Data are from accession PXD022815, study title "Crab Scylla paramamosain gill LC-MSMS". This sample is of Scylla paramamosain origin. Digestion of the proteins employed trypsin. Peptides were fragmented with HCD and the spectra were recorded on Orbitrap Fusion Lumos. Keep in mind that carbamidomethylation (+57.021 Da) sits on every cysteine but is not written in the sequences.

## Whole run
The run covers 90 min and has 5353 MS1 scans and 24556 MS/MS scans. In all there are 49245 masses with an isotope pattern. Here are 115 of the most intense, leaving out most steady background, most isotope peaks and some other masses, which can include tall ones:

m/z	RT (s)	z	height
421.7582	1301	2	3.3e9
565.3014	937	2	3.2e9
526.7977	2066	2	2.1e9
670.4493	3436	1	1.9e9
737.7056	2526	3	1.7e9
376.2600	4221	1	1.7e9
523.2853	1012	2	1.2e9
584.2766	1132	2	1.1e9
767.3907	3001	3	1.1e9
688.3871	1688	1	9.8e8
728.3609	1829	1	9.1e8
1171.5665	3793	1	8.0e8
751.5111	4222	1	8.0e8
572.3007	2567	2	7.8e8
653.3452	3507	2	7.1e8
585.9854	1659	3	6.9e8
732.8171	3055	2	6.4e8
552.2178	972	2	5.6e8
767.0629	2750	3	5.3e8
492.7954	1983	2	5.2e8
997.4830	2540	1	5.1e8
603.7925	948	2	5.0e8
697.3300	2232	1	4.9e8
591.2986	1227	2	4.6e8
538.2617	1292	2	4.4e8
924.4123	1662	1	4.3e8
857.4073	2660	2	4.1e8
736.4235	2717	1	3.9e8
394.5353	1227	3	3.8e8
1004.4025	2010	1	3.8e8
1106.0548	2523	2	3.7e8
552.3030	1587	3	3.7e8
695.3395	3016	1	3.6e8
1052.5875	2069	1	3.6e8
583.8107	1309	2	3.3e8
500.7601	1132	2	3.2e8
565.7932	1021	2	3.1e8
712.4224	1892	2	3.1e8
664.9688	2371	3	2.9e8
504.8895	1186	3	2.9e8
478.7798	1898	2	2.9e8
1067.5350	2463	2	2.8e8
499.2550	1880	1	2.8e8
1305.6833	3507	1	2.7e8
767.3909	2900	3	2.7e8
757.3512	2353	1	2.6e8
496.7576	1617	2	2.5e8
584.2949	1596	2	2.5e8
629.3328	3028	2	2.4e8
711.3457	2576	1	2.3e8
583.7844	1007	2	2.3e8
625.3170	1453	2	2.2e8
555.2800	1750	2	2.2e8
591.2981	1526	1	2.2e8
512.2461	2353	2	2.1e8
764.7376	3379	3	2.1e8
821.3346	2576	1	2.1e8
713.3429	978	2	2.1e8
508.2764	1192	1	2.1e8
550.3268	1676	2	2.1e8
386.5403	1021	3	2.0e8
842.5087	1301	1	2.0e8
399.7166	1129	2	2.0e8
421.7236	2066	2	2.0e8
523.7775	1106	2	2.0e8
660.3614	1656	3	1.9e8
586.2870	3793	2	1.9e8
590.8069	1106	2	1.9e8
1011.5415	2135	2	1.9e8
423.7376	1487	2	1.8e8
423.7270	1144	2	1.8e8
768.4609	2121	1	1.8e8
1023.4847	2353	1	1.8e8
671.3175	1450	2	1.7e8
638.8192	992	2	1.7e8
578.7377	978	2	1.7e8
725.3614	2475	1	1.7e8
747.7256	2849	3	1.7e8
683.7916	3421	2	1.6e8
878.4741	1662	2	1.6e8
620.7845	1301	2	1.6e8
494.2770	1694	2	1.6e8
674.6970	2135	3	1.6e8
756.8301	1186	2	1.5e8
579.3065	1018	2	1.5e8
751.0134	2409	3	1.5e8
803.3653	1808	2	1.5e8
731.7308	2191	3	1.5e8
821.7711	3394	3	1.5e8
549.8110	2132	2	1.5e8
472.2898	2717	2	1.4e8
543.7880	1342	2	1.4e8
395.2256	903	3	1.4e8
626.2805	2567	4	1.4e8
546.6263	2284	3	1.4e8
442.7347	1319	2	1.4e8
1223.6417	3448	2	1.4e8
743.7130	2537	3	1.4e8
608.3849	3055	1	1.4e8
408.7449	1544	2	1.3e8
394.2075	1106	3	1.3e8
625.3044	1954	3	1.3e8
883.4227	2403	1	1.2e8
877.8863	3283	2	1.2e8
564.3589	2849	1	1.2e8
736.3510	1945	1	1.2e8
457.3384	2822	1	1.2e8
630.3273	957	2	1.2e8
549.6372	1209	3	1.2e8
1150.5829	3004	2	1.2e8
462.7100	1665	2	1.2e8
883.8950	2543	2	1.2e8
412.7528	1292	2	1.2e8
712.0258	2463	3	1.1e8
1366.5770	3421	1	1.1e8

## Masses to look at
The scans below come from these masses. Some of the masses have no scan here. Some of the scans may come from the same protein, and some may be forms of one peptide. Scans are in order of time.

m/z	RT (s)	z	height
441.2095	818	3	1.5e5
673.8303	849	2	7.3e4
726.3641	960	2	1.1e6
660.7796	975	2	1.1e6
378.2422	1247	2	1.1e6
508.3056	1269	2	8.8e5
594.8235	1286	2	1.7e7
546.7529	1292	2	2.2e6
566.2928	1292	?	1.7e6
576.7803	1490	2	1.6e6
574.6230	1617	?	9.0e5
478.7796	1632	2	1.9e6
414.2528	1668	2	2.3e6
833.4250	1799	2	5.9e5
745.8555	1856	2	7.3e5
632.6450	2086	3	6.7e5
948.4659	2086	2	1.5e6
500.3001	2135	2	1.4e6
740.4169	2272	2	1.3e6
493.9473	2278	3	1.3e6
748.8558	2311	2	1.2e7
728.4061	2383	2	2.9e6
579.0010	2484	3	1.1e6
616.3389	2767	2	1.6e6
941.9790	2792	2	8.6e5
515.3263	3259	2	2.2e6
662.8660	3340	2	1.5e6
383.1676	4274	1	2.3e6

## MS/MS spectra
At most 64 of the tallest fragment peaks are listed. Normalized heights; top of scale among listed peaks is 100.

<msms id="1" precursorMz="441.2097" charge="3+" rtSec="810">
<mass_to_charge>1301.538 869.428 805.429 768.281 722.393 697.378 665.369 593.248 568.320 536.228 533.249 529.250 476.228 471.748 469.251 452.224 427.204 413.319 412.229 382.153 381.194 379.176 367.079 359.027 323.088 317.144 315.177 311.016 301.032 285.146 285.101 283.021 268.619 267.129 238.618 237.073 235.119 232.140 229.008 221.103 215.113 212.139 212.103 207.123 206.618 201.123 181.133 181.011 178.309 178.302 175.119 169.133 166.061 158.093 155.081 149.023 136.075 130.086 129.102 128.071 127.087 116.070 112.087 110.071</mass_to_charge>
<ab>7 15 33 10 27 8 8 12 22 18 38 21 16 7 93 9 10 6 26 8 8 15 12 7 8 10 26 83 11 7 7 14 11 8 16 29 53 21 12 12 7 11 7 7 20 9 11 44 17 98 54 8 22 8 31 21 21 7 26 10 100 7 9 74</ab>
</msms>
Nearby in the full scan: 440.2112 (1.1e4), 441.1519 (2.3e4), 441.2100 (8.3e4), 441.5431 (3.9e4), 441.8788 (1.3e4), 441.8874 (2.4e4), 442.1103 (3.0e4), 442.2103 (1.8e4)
Top hit: GPPHM[Oxidation]GPVGPM[Oxidation]GR - very strong
Annotation: [(175.12, "y1 +R"), (232.14, "y2 +G"), (379.18, "y3 +M[Oxidation]"), (476.23, "y4 +P"), (238.62, "y4²⁺"), (533.25, "y5 +G"), (267.13, "y5²⁺"), (155.08, "b2 +GP"), (536.23, "b5 +PHM[Oxidation]"), (268.62, "b5²⁺"), (593.25, "b6 +G"), (158.09, "y1-NH3"), (215.11, "y2-NH3"), (315.18, "y3-CH4SO"), (412.23, "y4-CH4SO"), (206.62, "y4-CH4SO²⁺"), (469.25, "y5-CH4SO"), (568.32, "y6-CH4SO"), (665.37, "y7-CH4SO"), (722.39, "y8-CH4SO"), (869.43, "y9-CH4SO"), (529.25, "b6-CH4SO"), (127.09, "a2"), (382.15, "internal-PHM[Oxidation]"), (110.07, "immonium H"), (112.09, "immonium R-NH3")]

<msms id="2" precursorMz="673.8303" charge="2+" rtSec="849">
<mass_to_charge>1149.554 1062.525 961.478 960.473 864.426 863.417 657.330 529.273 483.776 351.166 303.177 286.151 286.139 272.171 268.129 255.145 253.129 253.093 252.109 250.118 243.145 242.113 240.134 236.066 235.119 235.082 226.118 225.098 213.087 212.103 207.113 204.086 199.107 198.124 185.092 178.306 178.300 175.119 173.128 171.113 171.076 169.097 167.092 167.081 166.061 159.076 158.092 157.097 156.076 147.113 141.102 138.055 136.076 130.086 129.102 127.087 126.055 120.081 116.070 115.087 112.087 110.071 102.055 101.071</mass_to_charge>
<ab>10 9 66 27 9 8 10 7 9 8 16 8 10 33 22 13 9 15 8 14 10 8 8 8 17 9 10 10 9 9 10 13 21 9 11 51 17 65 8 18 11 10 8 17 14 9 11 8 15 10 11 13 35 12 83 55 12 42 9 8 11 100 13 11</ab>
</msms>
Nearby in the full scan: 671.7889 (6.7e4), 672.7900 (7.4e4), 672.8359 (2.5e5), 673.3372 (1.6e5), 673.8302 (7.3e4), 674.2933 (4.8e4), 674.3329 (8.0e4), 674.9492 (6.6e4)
Top hit: TPSTPSTSSTPAGR - strong
Annotation: [(175.12, "y1 +R"), (303.18, "y3 +AG"), (863.42, "y9"), (960.47, "y10 +P"), (199.11, "b2 +TP"), (286.14, "b3 +S"), (158.09, "y1-NH3"), (286.15, "y3-NH3"), (657.33, "y7-H2O"), (268.13, "b3-H2O"), (171.11, "a2"), (112.09, "immonium R-NH3")]

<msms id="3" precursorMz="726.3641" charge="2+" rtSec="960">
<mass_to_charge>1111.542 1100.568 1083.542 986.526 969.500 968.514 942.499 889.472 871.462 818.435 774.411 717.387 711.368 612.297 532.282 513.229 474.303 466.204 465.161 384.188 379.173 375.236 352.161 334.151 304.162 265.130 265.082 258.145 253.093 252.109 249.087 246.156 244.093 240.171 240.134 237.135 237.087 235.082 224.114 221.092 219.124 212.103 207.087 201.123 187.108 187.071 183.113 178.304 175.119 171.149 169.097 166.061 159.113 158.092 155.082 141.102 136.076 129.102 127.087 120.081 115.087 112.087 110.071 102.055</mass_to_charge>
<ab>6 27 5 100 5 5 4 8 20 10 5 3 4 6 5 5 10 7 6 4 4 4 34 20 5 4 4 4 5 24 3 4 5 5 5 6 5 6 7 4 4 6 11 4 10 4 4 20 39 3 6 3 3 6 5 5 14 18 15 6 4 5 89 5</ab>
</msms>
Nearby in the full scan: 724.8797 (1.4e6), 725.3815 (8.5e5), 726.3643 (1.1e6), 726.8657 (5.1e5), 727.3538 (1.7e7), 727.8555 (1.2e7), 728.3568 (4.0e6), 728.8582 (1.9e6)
Top hit: DVHNPATNEVVTR - very strong
Annotation: [(175.12, "y1 +R"), (375.24, "y3 +VT"), (474.30, "y4 +V"), (717.39, "y6 +NE"), (818.44, "y7 +T"), (889.47, "y8 +A"), (986.53, "y9 +P"), (1100.57, "y10 +N"), (352.16, "b3 +DVH"), (466.20, "b4 +N"), (158.09, "y1-NH3"), (871.46, "y8-H2O"), (968.51, "y9-H2O"), (969.50, "y9-NH3"), (1083.54, "y10-NH3"), (334.15, "b3-H2O"), (187.11, "a2"), (141.10, "internal-PA-CO"), (169.10, "internal-PA"), (183.11, "internal-VT-H2O"), (201.12, "internal-VT"), (212.10, "internal-NP"), (224.11, "internal-HN-CO"), (237.14, "internal-VH"), (244.09, "internal-NE"), (252.11, "internal-HN"), (384.19, "internal-NPAT"), (513.23, "internal-PATNE"), (612.30, "internal-PATNEV"), (102.06, "immonium E"), (110.07, "immonium H"), (112.09, "immonium R-NH3")]

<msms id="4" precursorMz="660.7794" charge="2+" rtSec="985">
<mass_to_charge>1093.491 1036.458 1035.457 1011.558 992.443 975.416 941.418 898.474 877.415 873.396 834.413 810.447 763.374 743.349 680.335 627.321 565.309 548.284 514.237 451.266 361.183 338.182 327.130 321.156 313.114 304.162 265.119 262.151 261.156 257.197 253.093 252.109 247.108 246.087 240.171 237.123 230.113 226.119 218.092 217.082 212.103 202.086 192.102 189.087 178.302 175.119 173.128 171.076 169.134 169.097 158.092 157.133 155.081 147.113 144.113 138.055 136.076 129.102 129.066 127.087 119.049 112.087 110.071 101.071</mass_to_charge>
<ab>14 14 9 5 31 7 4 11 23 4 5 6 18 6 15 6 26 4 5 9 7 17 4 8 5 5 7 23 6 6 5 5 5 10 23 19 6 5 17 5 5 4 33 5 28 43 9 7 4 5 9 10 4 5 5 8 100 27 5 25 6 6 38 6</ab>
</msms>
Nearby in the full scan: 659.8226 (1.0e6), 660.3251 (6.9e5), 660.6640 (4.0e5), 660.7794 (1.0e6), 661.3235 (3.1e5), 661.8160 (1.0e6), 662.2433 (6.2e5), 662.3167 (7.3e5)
Top hit: YTDNM[Oxidation]DNIYR - very strong
Annotation: [(175.12, "y1 +R"), (338.18, "y2 +Y"), (451.27, "y3 +I"), (565.31, "y4 +N"), (680.34, "y5 +D"), (941.42, "y7 +NM[Oxidation]"), (265.12, "b2 +YT"), (158.09, "y1-NH3"), (321.16, "y2-NH3"), (548.28, "y4-NH3"), (763.37, "y6-CH4SO"), (877.42, "y7-CH4SO"), (992.44, "y8-CH4SO"), (1093.49, "y9-CH4SO"), (247.11, "b2-H2O"), (237.12, "a2"), (112.09, "immonium R-NH3"), (136.08, "immonium Y")]

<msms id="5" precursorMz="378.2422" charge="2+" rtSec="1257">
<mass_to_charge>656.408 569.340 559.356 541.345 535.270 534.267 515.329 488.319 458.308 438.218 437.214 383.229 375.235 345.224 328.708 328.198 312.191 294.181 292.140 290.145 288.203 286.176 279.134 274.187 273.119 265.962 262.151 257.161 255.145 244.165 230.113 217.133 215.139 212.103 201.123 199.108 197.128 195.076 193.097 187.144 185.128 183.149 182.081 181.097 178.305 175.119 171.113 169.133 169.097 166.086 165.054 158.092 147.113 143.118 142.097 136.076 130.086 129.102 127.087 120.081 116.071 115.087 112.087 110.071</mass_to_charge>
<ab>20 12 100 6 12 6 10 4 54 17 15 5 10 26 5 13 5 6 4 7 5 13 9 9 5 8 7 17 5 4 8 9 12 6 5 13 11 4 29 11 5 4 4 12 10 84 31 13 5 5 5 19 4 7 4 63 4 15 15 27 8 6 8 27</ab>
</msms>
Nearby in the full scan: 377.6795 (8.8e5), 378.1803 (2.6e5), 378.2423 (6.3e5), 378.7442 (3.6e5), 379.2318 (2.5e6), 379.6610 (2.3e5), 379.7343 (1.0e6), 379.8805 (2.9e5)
Top hit: VPALLSR - very strong
Annotation: [(175.12, "y1 +R"), (262.15, "y2 +S"), (375.24, "y3 +L"), (488.32, "y4 +L"), (559.36, "y5 +A"), (656.41, "y6 +P"), (328.71, "y6²⁺"), (197.13, "b2 +VP"), (158.09, "y1-NH3"), (541.35, "y5-H2O"), (169.13, "a2"), (112.09, "immonium R-NH3")]

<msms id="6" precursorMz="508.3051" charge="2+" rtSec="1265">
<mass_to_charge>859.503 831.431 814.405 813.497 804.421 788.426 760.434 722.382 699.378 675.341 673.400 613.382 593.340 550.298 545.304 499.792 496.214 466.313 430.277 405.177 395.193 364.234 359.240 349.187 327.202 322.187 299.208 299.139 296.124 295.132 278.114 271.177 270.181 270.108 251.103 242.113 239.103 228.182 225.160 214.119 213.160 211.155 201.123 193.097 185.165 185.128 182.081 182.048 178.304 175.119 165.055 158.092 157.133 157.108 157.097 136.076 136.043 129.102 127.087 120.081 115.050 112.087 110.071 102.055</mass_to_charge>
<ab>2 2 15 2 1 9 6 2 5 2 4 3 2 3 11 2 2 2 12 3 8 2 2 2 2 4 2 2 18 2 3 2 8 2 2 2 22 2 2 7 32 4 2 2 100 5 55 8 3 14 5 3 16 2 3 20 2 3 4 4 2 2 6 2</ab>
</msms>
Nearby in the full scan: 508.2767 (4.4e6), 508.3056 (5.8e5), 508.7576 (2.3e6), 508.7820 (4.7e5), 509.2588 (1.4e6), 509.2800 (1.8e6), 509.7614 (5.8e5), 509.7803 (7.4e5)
Top hit: RVPIFVER - strong
Annotation: [(175.12, "y1 +R"), (550.30, "y4 +FVE"), (760.43, "y6 +PI"), (859.50, "y7 +V"), (466.31, "b4"), (613.38, "b5 +F"), (157.11, "y1-H2O"), (158.09, "y1-NH3"), (228.18, "a2"), (499.79, "precursor-NH3²⁺"), (102.06, "immonium E"), (112.09, "immonium R-NH3"), (120.08, "immonium F")]

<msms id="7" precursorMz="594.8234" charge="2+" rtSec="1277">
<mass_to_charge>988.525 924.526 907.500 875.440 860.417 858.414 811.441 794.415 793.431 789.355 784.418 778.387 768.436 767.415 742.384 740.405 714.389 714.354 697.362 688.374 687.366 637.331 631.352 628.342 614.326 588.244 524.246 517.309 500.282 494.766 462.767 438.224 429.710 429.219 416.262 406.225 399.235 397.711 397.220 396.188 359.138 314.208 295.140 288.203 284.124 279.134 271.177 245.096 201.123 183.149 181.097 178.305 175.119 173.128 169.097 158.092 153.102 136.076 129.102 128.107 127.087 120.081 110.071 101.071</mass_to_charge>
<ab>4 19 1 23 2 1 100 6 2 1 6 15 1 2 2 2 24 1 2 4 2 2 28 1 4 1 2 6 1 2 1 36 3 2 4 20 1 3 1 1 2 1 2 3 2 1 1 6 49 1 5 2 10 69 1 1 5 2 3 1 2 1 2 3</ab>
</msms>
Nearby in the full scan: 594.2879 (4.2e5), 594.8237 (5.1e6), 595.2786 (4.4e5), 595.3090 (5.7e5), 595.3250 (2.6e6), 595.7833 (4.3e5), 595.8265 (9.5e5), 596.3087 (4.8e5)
Top hit: TVLPM[Oxidation]NTQIR - very strong
Annotation: [(175.12, "y1 +R"), (288.20, "y2 +I"), (416.26, "y3 +Q"), (517.31, "y4 +T"), (631.35, "y5 +N"), (778.39, "y6 +M[Oxidation]"), (875.44, "y7 +P"), (438.22, "y7²⁺"), (988.53, "y8 +L"), (494.77, "y8²⁺"), (201.12, "b2 +TV"), (314.21, "b3 +L"), (158.09, "y1-NH3"), (271.18, "y2-NH3"), (399.24, "y3-NH3"), (500.28, "y4-NH3"), (614.33, "y5-NH3"), (714.39, "y6-CH4SO"), (811.44, "y7-CH4SO"), (858.41, "y7-NH3"), (406.23, "y7-CH4SO²⁺"), (429.22, "y7-H2O²⁺"), (429.71, "y7-NH3²⁺"), (924.53, "y8-CH4SO"), (462.77, "y8-CH4SO²⁺"), (173.13, "a2"), (245.10, "internal-PM[Oxidation]"), (359.14, "internal-PM[Oxidation]N"), (588.24, "internal-PM[Oxidation]NTQ"), (101.07, "immonium Q")]

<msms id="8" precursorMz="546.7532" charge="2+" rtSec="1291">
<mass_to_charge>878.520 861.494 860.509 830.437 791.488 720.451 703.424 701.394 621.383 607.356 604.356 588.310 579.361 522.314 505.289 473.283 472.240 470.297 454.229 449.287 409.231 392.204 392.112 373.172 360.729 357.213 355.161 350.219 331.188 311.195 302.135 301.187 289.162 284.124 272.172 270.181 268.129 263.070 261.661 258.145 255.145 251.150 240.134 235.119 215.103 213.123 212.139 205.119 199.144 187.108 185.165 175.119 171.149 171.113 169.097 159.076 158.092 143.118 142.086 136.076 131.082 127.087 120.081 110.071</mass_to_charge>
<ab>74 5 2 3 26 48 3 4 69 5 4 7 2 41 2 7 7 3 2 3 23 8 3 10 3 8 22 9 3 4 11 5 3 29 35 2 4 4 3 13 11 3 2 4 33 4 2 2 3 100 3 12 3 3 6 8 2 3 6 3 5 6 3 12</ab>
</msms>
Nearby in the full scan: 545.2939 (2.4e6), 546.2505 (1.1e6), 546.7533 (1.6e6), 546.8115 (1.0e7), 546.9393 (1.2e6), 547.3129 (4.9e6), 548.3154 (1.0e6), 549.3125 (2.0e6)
Top hit: M[Oxidation]DEIDAIGGR - strong
Annotation: [(175.12, "y1 +R"), (289.16, "y3 +GG"), (473.28, "y5 +AI"), (588.31, "y6 +D"), (701.39, "y7 +I"), (830.44, "y8 +E"), (263.07, "b2 +M[Oxidation]D"), (392.11, "b3 +E"), (158.09, "y1-NH3")]

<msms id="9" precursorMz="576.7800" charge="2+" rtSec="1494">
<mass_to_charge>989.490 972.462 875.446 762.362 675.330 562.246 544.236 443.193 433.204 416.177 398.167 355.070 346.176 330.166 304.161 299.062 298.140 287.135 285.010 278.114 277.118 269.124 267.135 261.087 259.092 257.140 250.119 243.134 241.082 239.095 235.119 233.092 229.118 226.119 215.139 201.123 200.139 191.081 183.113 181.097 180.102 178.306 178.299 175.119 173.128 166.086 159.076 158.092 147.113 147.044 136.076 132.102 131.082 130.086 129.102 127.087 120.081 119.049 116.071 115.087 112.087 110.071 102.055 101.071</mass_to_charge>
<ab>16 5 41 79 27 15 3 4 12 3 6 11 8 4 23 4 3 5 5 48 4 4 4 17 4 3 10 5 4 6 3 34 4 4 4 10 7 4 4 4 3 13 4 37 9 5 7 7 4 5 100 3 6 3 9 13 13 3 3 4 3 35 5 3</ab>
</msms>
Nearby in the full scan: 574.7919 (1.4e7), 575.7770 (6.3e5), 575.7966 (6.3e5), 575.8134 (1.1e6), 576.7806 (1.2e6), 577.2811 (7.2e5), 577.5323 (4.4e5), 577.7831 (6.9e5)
Top hit: YNISLEEER - very strong
Annotation: [(175.12, "y1 +R"), (304.16, "y2 +E"), (433.20, "y3 +E"), (562.25, "y4 +E"), (675.33, "y5 +L"), (762.36, "y6 +S"), (875.45, "y7 +I"), (989.49, "y8 +N"), (278.11, "b2 +YN"), (158.09, "y1-NH3"), (287.14, "y2-NH3"), (416.18, "y3-NH3"), (544.24, "y4-H2O"), (972.46, "y8-NH3"), (261.09, "b2-NH3"), (250.12, "a2"), (173.13, "internal-IS-CO"), (183.11, "internal-IS-H2O"), (201.12, "internal-IS"), (215.14, "internal-LE-CO"), (241.08, "internal-EE-H2O"), (243.13, "internal-LE"), (259.09, "internal-EE"), (330.17, "internal-SLE"), (102.06, "immonium E"), (112.09, "immonium R-NH3"), (136.08, "immonium Y")]

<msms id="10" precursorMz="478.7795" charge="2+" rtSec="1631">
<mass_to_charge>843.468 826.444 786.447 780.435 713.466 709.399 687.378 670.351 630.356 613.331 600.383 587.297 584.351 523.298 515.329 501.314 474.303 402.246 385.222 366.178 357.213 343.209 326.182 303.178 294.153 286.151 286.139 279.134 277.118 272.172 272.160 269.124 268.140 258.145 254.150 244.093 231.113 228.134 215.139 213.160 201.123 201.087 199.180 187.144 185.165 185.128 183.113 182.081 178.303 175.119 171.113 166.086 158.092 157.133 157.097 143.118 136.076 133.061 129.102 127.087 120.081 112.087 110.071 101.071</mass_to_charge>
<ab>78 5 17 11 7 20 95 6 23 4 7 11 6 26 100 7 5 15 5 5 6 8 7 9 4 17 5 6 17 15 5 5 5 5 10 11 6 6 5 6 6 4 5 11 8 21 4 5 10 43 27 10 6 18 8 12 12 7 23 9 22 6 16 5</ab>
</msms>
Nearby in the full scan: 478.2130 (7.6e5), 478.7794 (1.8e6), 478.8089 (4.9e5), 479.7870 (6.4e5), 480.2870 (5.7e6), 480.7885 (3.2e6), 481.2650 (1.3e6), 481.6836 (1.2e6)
Top hit: IGGLAEQIR - weak
Annotation: [(175.12, "y1 +R"), (786.45, "y7"), (843.47, "y8 +G"), (171.11, "b2 +IG"), (228.13, "b3 +G"), (158.09, "y1-NH3"), (826.44, "y8-NH3"), (143.12, "a2"), (101.07, "immonium Q"), (112.09, "immonium R-NH3")]

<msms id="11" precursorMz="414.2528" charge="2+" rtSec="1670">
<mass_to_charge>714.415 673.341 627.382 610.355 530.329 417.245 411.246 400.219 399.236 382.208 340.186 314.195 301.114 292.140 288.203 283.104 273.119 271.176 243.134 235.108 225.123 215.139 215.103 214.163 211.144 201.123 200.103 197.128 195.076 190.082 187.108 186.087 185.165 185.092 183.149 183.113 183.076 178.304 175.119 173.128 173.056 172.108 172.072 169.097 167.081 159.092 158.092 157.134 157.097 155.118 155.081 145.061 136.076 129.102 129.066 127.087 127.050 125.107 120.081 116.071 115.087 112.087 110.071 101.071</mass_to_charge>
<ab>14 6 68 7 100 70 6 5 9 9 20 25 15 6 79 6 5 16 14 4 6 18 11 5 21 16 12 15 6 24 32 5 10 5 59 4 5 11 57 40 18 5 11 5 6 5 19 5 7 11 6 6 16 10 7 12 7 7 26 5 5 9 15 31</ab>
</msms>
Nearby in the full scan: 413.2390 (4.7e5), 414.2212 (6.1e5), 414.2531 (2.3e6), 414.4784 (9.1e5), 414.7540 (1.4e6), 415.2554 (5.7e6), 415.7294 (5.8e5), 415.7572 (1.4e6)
Top hit: LSPIELR - strong
Annotation: [(175.12, "y1 +R"), (288.20, "y2 +L"), (417.25, "y3 +E"), (530.33, "y4 +I"), (627.38, "y5 +P"), (314.20, "y5²⁺"), (714.42, "y6 +S"), (201.12, "b2 +LS"), (158.09, "y1-NH3"), (271.18, "y2-NH3"), (399.24, "y3-H2O"), (400.22, "y3-NH3"), (610.36, "y5-NH3"), (183.11, "b2-H2O"), (173.13, "a2"), (157.10, "internal-SP-CO"), (167.08, "internal-SP-H2O"), (183.15, "internal-PI-CO"), (185.09, "internal-SP"), (211.14, "internal-PI"), (215.14, "internal-IE-CO"), (225.12, "internal-IE-H2O"), (243.13, "internal-IE"), (340.19, "internal-PIE"), (112.09, "immonium R-NH3")]

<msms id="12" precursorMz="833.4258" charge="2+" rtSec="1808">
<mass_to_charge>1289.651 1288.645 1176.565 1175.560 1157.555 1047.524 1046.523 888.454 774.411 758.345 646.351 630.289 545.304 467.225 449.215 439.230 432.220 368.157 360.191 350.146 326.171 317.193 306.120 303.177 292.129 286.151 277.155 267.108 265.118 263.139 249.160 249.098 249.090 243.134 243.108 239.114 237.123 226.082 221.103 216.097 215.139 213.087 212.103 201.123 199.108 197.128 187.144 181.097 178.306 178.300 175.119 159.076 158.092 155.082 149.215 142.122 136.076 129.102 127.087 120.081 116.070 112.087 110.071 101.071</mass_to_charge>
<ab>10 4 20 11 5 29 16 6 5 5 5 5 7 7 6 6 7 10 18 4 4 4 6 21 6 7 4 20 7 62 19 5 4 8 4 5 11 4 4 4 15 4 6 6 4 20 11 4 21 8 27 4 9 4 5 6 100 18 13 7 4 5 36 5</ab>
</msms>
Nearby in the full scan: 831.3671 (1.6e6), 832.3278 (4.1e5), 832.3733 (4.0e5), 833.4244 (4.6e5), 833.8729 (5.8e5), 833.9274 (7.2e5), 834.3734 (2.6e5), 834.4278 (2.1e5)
Top hit: LTYLEGTNQTLEQR - very strong
Annotation: [(175.12, "y1 +R"), (303.18, "y2 +Q"), (432.22, "y3 +E"), (545.30, "y4 +L"), (646.35, "y5 +T"), (774.41, "y6 +Q"), (888.45, "y7 +N"), (1046.52, "y9 +GT"), (1175.56, "y10 +E"), (1288.65, "y11 +L"), (215.14, "b2 +LT"), (158.09, "y1-NH3"), (286.15, "y2-NH3"), (1157.56, "y10-H2O"), (197.13, "b2-H2O"), (360.19, "b3-H2O"), (187.14, "a2"), (101.07, "immonium Q"), (112.09, "immonium R-NH3"), (136.08, "immonium Y")]

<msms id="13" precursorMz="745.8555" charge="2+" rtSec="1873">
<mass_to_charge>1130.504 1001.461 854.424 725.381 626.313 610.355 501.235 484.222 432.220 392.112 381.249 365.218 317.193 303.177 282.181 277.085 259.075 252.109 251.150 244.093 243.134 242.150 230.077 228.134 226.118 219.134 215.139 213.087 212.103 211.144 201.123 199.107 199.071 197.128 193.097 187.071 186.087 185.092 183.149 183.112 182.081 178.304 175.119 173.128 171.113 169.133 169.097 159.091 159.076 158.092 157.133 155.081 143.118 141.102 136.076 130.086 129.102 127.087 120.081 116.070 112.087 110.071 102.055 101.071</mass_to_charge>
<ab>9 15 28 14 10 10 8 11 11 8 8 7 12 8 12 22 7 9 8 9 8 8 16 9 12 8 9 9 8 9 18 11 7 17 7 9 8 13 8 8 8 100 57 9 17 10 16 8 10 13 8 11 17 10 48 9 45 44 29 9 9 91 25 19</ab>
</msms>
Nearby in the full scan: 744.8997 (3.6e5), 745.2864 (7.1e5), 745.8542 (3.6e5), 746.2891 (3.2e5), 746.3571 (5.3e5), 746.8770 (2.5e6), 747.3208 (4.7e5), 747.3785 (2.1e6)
Top hit: VPLATQDEM[Oxidation]EAAVT - very strong
Annotation: [(219.13, "y2 +VT"), (197.13, "b2 +VP"), (381.25, "b4 +LA"), (610.36, "b6 +TQ"), (725.38, "b7 +D"), (854.42, "b8 +E"), (1001.46, "b9 +M[Oxidation]"), (1130.50, "b10 +E"), (102.06, "y1-H2O"), (201.12, "y2-H2O"), (169.13, "a2"), (101.07, "immonium Q")]

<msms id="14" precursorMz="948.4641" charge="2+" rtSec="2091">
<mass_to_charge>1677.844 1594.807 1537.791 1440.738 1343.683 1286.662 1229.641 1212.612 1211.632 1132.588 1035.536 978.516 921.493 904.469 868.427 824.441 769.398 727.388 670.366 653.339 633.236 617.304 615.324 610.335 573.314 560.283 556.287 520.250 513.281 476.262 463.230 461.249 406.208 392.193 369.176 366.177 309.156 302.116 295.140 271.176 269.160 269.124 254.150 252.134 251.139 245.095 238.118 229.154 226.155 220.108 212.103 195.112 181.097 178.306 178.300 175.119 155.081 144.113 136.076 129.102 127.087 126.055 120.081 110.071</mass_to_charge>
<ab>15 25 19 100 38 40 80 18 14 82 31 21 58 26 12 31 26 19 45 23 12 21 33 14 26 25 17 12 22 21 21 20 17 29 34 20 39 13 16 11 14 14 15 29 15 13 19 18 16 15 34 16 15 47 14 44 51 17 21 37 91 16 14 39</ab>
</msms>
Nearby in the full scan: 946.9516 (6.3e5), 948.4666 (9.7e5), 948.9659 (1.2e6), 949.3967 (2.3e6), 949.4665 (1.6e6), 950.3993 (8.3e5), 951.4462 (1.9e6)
Top hit: GPM[Oxidation]GPPGGPPGGPPGPPPFGR - very strong
Annotation: [(175.12, "y1 +R"), (476.26, "y4 +PFG"), (573.31, "y5 +P"), (670.37, "y6 +P"), (727.39, "y7 +G"), (824.44, "y8 +P"), (921.49, "y9 +P"), (978.52, "y10 +G"), (1035.54, "y11 +G"), (1132.59, "y12 +P"), (1229.64, "y13 +P"), (615.32, "y13²⁺"), (1286.66, "y14 +G"), (1343.68, "y15 +G"), (1440.74, "y16 +P"), (1537.79, "y17 +P"), (769.40, "y17²⁺"), (1594.81, "y18 +G"), (155.08, "b2 +GP"), (302.12, "b3 +M[Oxidation]"), (556.29, "y5-NH3"), (653.34, "y6-NH3"), (904.47, "y9-NH3"), (1212.61, "y13-NH3"), (1677.84, "y19-CH4SO"), (238.12, "b3-CH4SO"), (295.14, "b4-CH4SO"), (392.19, "b5-CH4SO"), (127.09, "a2"), (195.11, "internal-PP"), (212.10, "internal-PGG"), (245.10, "internal-PM[Oxidation]"), (252.13, "internal-GPP"), (309.16, "internal-GPPG"), (406.21, "internal-PPGGP"), (463.23, "internal-PGGPPG"), (120.08, "immonium F")]

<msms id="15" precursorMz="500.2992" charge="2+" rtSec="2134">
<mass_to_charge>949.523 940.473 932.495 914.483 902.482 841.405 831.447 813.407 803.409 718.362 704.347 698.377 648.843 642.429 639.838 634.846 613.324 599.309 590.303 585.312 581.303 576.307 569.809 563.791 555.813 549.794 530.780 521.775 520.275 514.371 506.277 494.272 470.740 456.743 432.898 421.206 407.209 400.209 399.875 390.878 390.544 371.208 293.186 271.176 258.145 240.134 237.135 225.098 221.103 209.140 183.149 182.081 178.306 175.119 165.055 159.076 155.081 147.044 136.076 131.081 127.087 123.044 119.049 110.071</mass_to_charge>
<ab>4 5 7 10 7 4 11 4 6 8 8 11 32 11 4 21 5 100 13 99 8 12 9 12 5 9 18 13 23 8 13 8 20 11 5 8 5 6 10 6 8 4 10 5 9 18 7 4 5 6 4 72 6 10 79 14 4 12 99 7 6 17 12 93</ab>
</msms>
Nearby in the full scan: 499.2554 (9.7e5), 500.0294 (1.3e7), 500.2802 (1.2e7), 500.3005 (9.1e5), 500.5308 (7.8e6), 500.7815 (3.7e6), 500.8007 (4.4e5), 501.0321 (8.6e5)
Top hit: unassigned

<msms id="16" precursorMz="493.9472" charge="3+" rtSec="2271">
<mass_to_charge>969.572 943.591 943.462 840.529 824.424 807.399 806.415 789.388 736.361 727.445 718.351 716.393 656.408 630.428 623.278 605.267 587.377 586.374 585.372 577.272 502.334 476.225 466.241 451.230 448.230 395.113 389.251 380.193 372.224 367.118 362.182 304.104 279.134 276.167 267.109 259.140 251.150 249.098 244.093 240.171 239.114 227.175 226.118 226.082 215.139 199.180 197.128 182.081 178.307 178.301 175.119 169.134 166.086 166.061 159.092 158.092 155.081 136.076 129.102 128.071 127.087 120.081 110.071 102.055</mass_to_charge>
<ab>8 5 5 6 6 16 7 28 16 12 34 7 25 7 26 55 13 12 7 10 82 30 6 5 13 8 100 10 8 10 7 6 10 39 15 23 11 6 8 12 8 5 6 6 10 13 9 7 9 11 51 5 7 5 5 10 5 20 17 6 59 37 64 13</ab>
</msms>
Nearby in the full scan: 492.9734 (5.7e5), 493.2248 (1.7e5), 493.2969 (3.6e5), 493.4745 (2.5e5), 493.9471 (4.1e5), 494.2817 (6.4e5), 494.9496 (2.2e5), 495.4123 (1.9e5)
Top hit: ENIHELAK[Carbamyl]IITR - strong
Annotation: [(175.12, "y1 +R"), (276.17, "y2 +T"), (389.25, "y3 +I"), (502.33, "y4 +I"), (244.09, "b2 +EN"), (623.28, "b5 +IHE"), (736.36, "b6 +L"), (807.40, "b7 +A"), (158.09, "y1-NH3"), (259.14, "y2-NH3"), (372.22, "y3-NH3"), (656.41, "y5-NH3"), (727.45, "y6-NH3"), (840.53, "y7-NH3"), (969.57, "y8-NH3"), (226.08, "b2-H2O"), (476.23, "b4-H2O"), (605.27, "b5-H2O"), (718.35, "b6-H2O"), (789.39, "b7-H2O"), (102.06, "a1"), (197.13, "internal-IT-H2O"), (199.18, "internal-II-CO"), (215.14, "internal-IT"), (227.18, "internal-II"), (239.11, "internal-HE-CO"), (249.10, "internal-HE-H2O"), (251.15, "internal-IH"), (267.11, "internal-HE"), (362.18, "internal-IHE-H2O"), (380.19, "internal-IHE"), (451.23, "internal-HELA"), (110.07, "immonium H")]

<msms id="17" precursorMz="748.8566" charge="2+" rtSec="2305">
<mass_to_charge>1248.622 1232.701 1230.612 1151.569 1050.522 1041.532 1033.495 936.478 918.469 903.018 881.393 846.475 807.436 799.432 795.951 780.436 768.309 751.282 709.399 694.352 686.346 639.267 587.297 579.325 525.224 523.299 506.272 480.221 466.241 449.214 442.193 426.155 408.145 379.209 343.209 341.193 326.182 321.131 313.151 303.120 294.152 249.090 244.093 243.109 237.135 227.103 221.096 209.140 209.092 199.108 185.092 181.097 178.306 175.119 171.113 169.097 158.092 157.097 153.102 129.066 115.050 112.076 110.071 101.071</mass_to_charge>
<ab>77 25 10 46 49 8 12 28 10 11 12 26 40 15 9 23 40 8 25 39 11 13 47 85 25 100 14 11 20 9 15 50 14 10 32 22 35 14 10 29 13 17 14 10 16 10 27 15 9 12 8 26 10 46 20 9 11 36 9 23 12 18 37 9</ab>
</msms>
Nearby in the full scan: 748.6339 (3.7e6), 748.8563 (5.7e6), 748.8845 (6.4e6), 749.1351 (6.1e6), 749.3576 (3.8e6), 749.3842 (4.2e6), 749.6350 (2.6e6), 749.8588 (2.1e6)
Top hit: M[Oxidation]TPTNELDLSGFR - very strong
Annotation: [(175.12, "y1 +R"), (379.21, "y3 +GF"), (466.24, "y4 +S"), (579.33, "y5 +L"), (694.35, "y6 +D"), (807.44, "y7 +L"), (936.48, "y8 +E"), (1050.52, "y9 +N"), (1151.57, "y10 +T"), (1248.62, "y11 +P"), (249.09, "b2 +M[Oxidation]T"), (158.09, "y1-NH3"), (449.21, "y4-NH3"), (918.47, "y8-H2O"), (1033.50, "y9-NH3"), (1230.61, "y11-H2O"), (185.09, "b2-CH4SO"), (221.10, "a2"), (313.15, "internal-PTN"), (442.19, "internal-PTNE")]

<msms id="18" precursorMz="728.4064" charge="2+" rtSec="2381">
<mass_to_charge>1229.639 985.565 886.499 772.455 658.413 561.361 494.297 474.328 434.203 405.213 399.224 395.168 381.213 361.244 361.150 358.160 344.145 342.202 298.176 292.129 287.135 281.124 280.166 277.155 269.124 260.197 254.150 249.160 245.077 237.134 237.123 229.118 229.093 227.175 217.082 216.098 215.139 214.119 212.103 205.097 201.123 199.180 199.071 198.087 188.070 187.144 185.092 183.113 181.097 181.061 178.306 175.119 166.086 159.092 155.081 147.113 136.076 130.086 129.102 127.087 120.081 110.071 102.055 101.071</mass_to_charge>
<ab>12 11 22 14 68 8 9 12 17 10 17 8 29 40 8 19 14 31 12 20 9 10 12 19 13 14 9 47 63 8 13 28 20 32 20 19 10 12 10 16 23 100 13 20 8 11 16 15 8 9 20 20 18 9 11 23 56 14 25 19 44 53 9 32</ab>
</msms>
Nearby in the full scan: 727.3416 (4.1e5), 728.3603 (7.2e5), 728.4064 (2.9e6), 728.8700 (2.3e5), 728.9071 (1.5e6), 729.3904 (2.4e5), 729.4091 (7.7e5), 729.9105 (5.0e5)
Top hit: LLDEVNNPSITLK - very strong
Annotation: [(147.11, "y1 +K"), (260.20, "y2 +L"), (361.24, "y3 +T"), (474.33, "y4 +I"), (561.36, "y5 +S"), (658.41, "y6 +P"), (772.46, "y7 +N"), (886.50, "y8 +N"), (985.57, "y9 +V"), (1229.64, "y11 +DE"), (227.18, "b2 +LL"), (342.20, "b3 +D"), (129.10, "y1-H2O"), (130.09, "y1-NH3"), (199.18, "a2"), (280.17, "internal-PSI-H2O"), (298.18, "internal-PSI"), (344.15, "internal-DEV"), (358.16, "internal-LDE"), (399.22, "internal-PSIT"), (102.06, "immonium E")]

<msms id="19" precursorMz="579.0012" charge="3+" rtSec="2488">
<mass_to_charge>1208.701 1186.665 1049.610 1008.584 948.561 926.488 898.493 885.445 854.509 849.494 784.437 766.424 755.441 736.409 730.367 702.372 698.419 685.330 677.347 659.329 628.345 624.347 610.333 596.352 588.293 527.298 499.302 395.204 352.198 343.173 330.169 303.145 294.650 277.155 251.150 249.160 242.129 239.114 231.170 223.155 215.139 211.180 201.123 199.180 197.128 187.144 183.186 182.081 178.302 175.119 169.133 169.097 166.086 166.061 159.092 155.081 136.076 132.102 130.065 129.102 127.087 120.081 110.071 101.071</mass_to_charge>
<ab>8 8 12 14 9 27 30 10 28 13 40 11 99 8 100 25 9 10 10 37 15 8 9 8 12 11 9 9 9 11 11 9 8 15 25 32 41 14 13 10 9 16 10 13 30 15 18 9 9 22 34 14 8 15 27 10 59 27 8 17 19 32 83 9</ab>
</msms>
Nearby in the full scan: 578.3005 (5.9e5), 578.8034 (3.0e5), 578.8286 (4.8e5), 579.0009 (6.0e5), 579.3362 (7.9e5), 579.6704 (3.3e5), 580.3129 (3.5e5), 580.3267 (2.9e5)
Top hit: YIIHTVGPVGERPALL - very strong
Annotation: [(132.10, "y1 +L"), (698.42, "y6"), (755.44, "y7 +G"), (854.51, "y8 +V"), (1008.58, "y10 +GP"), (1208.70, "y12 +TV"), (277.16, "b2 +YI"), (527.30, "b4 +IH"), (628.35, "b5 +T"), (784.44, "b7 +VG"), (610.33, "b5-H2O"), (766.42, "b7-H2O"), (249.16, "a2"), (499.30, "a4"), (343.17, "internal-GER"), (352.20, "internal-IHT"), (395.20, "internal-HTVG"), (110.07, "immonium H"), (136.08, "immonium Y")]

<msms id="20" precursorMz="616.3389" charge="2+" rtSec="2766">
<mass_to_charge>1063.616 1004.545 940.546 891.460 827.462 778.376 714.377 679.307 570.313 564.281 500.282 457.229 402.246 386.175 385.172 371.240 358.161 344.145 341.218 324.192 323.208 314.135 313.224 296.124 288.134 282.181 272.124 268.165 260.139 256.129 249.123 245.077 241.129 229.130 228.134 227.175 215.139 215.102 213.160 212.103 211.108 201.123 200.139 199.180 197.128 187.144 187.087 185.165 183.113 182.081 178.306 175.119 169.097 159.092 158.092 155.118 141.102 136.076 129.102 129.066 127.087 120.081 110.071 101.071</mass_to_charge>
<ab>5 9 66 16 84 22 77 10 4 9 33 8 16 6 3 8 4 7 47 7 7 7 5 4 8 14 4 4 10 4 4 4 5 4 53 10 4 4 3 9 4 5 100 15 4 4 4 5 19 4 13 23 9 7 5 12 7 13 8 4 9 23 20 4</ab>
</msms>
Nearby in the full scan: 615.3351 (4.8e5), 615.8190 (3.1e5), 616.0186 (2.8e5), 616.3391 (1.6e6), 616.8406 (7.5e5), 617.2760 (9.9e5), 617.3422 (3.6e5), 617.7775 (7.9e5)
Top hit: NLLIVDEIM[Oxidation]R - very strong
Annotation: [(175.12, "y1 +R"), (564.28, "y4 +EIM[Oxidation]"), (679.31, "y5 +D"), (778.38, "y6 +V"), (891.46, "y7 +I"), (1004.55, "y8 +L"), (228.13, "b2 +NL"), (341.22, "b3 +L"), (158.09, "y1-NH3"), (371.24, "y3-CH4SO"), (500.28, "y4-CH4SO"), (714.38, "y6-CH4SO"), (827.46, "y7-CH4SO"), (940.55, "y8-CH4SO"), (211.11, "b2-NH3"), (323.21, "b3-H2O"), (324.19, "b3-NH3"), (200.14, "a2"), (313.22, "a3"), (344.15, "internal-VDE"), (358.16, "internal-DEI"), (457.23, "internal-IVDE")]

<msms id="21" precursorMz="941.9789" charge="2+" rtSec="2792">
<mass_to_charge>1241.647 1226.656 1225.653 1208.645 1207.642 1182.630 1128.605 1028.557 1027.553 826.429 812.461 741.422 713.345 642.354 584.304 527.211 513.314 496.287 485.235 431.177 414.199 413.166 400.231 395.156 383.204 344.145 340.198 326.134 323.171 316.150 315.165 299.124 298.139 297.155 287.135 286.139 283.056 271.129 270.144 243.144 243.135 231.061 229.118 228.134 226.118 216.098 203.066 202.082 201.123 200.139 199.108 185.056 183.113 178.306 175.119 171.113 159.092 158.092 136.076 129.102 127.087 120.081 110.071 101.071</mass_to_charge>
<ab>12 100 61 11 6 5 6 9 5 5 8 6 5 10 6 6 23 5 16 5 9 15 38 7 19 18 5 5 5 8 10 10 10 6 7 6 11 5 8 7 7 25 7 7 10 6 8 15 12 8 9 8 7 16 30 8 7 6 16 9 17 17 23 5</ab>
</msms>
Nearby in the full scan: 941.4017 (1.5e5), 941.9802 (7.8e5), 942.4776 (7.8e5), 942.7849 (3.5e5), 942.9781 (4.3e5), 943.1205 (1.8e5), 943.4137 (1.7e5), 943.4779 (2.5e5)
Top hit: DDLSNIPTSQAVELPGAR - very strong
Annotation: [(175.12, "y1 +R"), (400.23, "y4 +PGA"), (513.31, "y5 +L"), (642.35, "y6 +E"), (741.42, "y7 +V"), (812.46, "y8 +A"), (1027.55, "y10 +SQ"), (1128.61, "y11 +T"), (1225.65, "y12 +P"), (231.06, "b2 +DD"), (344.15, "b3 +L"), (431.18, "b4 +S"), (158.09, "y1-NH3"), (383.20, "y4-NH3"), (496.29, "y5-NH3"), (1207.64, "y12-H2O"), (326.13, "b3-H2O"), (413.17, "b4-H2O"), (527.21, "b5-H2O"), (203.07, "a2"), (316.15, "a3"), (171.11, "internal-AV"), (183.11, "internal-LS-H2O"), (199.11, "internal-PT"), (200.14, "internal-NI-CO"), (201.12, "internal-LS"), (202.08, "internal-SN"), (216.10, "internal-SQ"), (226.12, "internal-PGA"), (228.13, "internal-NI"), (229.12, "internal-DL"), (243.14, "internal-EL"), (286.14, "internal-PTS"), (287.14, "internal-SQA"), (297.16, "internal-LSN-H2O"), (315.17, "internal-LSN"), (414.20, "internal-PTSQ"), (485.24, "internal-PTSQA"), (584.30, "internal-PTSQAV"), (101.07, "immonium Q")]

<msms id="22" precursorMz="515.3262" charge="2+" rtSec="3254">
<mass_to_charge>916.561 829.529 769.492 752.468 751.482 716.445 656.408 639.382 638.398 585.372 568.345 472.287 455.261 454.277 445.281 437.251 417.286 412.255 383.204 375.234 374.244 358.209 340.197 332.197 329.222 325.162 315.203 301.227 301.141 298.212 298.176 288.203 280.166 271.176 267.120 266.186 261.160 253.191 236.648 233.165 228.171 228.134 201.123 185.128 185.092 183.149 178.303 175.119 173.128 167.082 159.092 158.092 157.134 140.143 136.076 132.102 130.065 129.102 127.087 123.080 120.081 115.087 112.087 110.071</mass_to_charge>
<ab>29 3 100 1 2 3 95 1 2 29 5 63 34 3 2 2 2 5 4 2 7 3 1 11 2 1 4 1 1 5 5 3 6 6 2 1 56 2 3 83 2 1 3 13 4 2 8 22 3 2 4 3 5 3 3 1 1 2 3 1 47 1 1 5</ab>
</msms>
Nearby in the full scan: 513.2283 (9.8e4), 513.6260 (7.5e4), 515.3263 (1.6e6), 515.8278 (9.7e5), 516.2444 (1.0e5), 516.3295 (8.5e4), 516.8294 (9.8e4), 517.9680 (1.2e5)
Top hit: IFIALPSLR - very strong
Annotation: [(175.12, "y1 +R"), (288.20, "y2 +L"), (375.23, "y3 +S"), (472.29, "y4 +P"), (236.65, "y4²⁺"), (585.37, "y5 +L"), (656.41, "y6 +A"), (769.49, "y7 +I"), (916.56, "y8 +F"), (261.16, "b2 +IF"), (374.24, "b3 +I"), (445.28, "b4 +A"), (158.09, "y1-NH3"), (271.18, "y2-NH3"), (358.21, "y3-NH3"), (454.28, "y4-H2O"), (455.26, "y4-NH3"), (228.13, "y4-NH3²⁺"), (568.35, "y5-NH3"), (638.40, "y6-H2O"), (639.38, "y6-NH3"), (751.48, "y7-H2O"), (752.47, "y7-NH3"), (233.17, "a2"), (417.29, "a4"), (157.13, "internal-IA-CO"), (167.08, "internal-PS-H2O"), (173.13, "internal-SL-CO"), (185.09, "internal-PS"), (185.13, "internal-IA"), (201.12, "internal-SL"), (280.17, "internal-LPS-H2O"), (298.18, "internal-LPS"), (298.21, "internal-IAL"), (332.20, "internal-FIA"), (112.09, "immonium R-NH3"), (120.08, "immonium F")]

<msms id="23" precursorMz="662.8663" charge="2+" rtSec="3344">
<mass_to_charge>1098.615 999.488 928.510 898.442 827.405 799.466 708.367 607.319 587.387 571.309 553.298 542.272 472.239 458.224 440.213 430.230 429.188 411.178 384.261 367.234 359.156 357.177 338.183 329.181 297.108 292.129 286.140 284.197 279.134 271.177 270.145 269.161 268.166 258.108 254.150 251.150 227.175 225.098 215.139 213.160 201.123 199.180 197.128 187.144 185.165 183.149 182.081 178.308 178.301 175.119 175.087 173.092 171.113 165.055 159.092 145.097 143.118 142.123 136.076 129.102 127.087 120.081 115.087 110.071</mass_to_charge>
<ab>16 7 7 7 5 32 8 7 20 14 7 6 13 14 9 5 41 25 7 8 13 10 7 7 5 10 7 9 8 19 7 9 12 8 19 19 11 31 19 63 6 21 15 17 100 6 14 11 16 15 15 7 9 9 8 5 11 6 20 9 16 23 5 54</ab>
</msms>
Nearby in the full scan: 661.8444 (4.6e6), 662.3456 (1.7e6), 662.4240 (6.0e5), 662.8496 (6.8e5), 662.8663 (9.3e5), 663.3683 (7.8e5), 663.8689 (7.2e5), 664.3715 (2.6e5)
Top hit: IVITAADVIHSW - very strong
Annotation: [(292.13, "y2 +SW"), (429.19, "y3 +H"), (542.27, "y4 +I"), (827.41, "y7 +ADV"), (898.44, "y8 +A"), (999.49, "y9 +T"), (213.16, "b2 +IV"), (411.18, "y3-H2O"), (185.17, "a2"), (258.11, "internal-AAD"), (286.14, "internal-ADV"), (338.18, "internal-IHS"), (357.18, "internal-AADV"), (359.16, "internal-TAAD"), (110.07, "immonium H"), (159.09, "immonium W")]

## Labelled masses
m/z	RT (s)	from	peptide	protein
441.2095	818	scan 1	GPPHM[Oxidation]GPVGPM[Oxidation]GR	K Homology domain-containing protein (A0AAW0USV5)
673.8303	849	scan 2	TPSTPSTSSTPAGR	Lamin (A0AAW0SAQ6)
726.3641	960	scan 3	DVHNPATNEVVTR	Probable methylmalonate-semialdehyde/malonate-semialdehyde dehydrogenase [acylating], mitochondrial (A0AAW0T7E9)
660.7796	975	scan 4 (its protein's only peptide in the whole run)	YTDNM[Oxidation]DNIYR	Globin domain-containing protein (A0AAW0UQW1) (rests on one peptide)
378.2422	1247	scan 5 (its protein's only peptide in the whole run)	VPALLSR	Uncharacterized protein (A0AAW0TNH6) (rests on one peptide)
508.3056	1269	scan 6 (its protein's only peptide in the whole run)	RVPIFVER	RCC1-like domain-containing protein (A0AAW0UXZ0) (rests on one peptide)
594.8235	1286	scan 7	TVLPM[Oxidation]NTQIR	COX2
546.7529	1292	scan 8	M[Oxidation]DEIDAIGGR	AAA+ ATPase domain-containing protein (A0AAW0SIX4)
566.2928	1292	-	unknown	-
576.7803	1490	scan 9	YNISLEEER	Acyl-coenzyme A oxidase (A0AAW0UCF2)
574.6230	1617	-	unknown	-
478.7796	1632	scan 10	IGGLAEQIR (uncertain)	AAA+ ATPase domain-containing protein (A0AAW0SIX4), if the peptide is right
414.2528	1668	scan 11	LSPIELR	Acyl-coenzyme A oxidase (A0AAW0UCF2)
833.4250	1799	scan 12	LTYLEGTNQTLEQR	Lamin (A0AAW0SAQ6)
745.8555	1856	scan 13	VPLATQDEM[Oxidation]EAAVT	Probable methylmalonate-semialdehyde/malonate-semialdehyde dehydrogenase [acylating], mitochondrial (A0AAW0T7E9)
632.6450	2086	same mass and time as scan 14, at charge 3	GPM[Oxidation]GPPGGPPGGPPGPPPFGR	K Homology domain-containing protein (A0AAW0USV5)
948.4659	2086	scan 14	GPM[Oxidation]GPPGGPPGGPPGPPPFGR	K Homology domain-containing protein (A0AAW0USV5)
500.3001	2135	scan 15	unknown	-
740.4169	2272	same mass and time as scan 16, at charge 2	ENIHELAK[Carbamyl]IITR	Probable methylmalonate-semialdehyde/malonate-semialdehyde dehydrogenase [acylating], mitochondrial (A0AAW0T7E9)
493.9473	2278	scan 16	ENIHELAK[Carbamyl]IITR	Probable methylmalonate-semialdehyde/malonate-semialdehyde dehydrogenase [acylating], mitochondrial (A0AAW0T7E9)
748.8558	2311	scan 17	M[Oxidation]TPTNELDLSGFR	COX2
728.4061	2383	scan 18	LLDEVNNPSITLK	COX2
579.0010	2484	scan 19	YIIHTVGPVGERPALL	Macro domain-containing protein (A0AAW0SY06)
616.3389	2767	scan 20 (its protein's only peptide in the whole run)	NLLIVDEIM[Oxidation]R	T-complex protein 1 subunit zeta (A0AAW0UQW5) (rests on one peptide)
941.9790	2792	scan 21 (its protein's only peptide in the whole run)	DDLSNIPTSQAVELPGAR	Protein ABHD14A (A0AAW0UIP3) (rests on one peptide)
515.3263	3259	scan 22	IFIALPSLR	COX2
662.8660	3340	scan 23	IVITAADVIHSW	COX2
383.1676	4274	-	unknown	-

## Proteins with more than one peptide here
- Scans 1 and 14: 2 peptides of K Homology domain-containing protein (O3P69_000848, A0AAW0USV5). These scans cover residues 452-485 of its 616 residues.
- Scans 2 and 12: 2 peptides of Lamin (O3P69_013522, A0AAW0SAQ6). These scans cover residues 293-306 and 383-396 of its 565 residues.
- Scans 3, 13 and 16: 3 peptides of Probable methylmalonate-semialdehyde/malonate-semialdehyde dehydrogenase [acylating], mitochondrial (O3P69_011646, A0AAW0T7E9). These scans cover residues 93-119 and 149-160 of its 569 residues.
- Scans 7, 17, 18, 22 and 23: 5 peptides of Cytochrome c oxidase subunit 2 (COX2, C1KGZ2). These scans cover residues 74-82, 86-98, 122-134 and 142-163 of its 228 residues.
- Scans 9 and 11: 2 peptides of Acyl-coenzyme A oxidase (O3P69_004757, A0AAW0UCF2). These scans cover residues 49-55 and 96-104 of its 658 residues.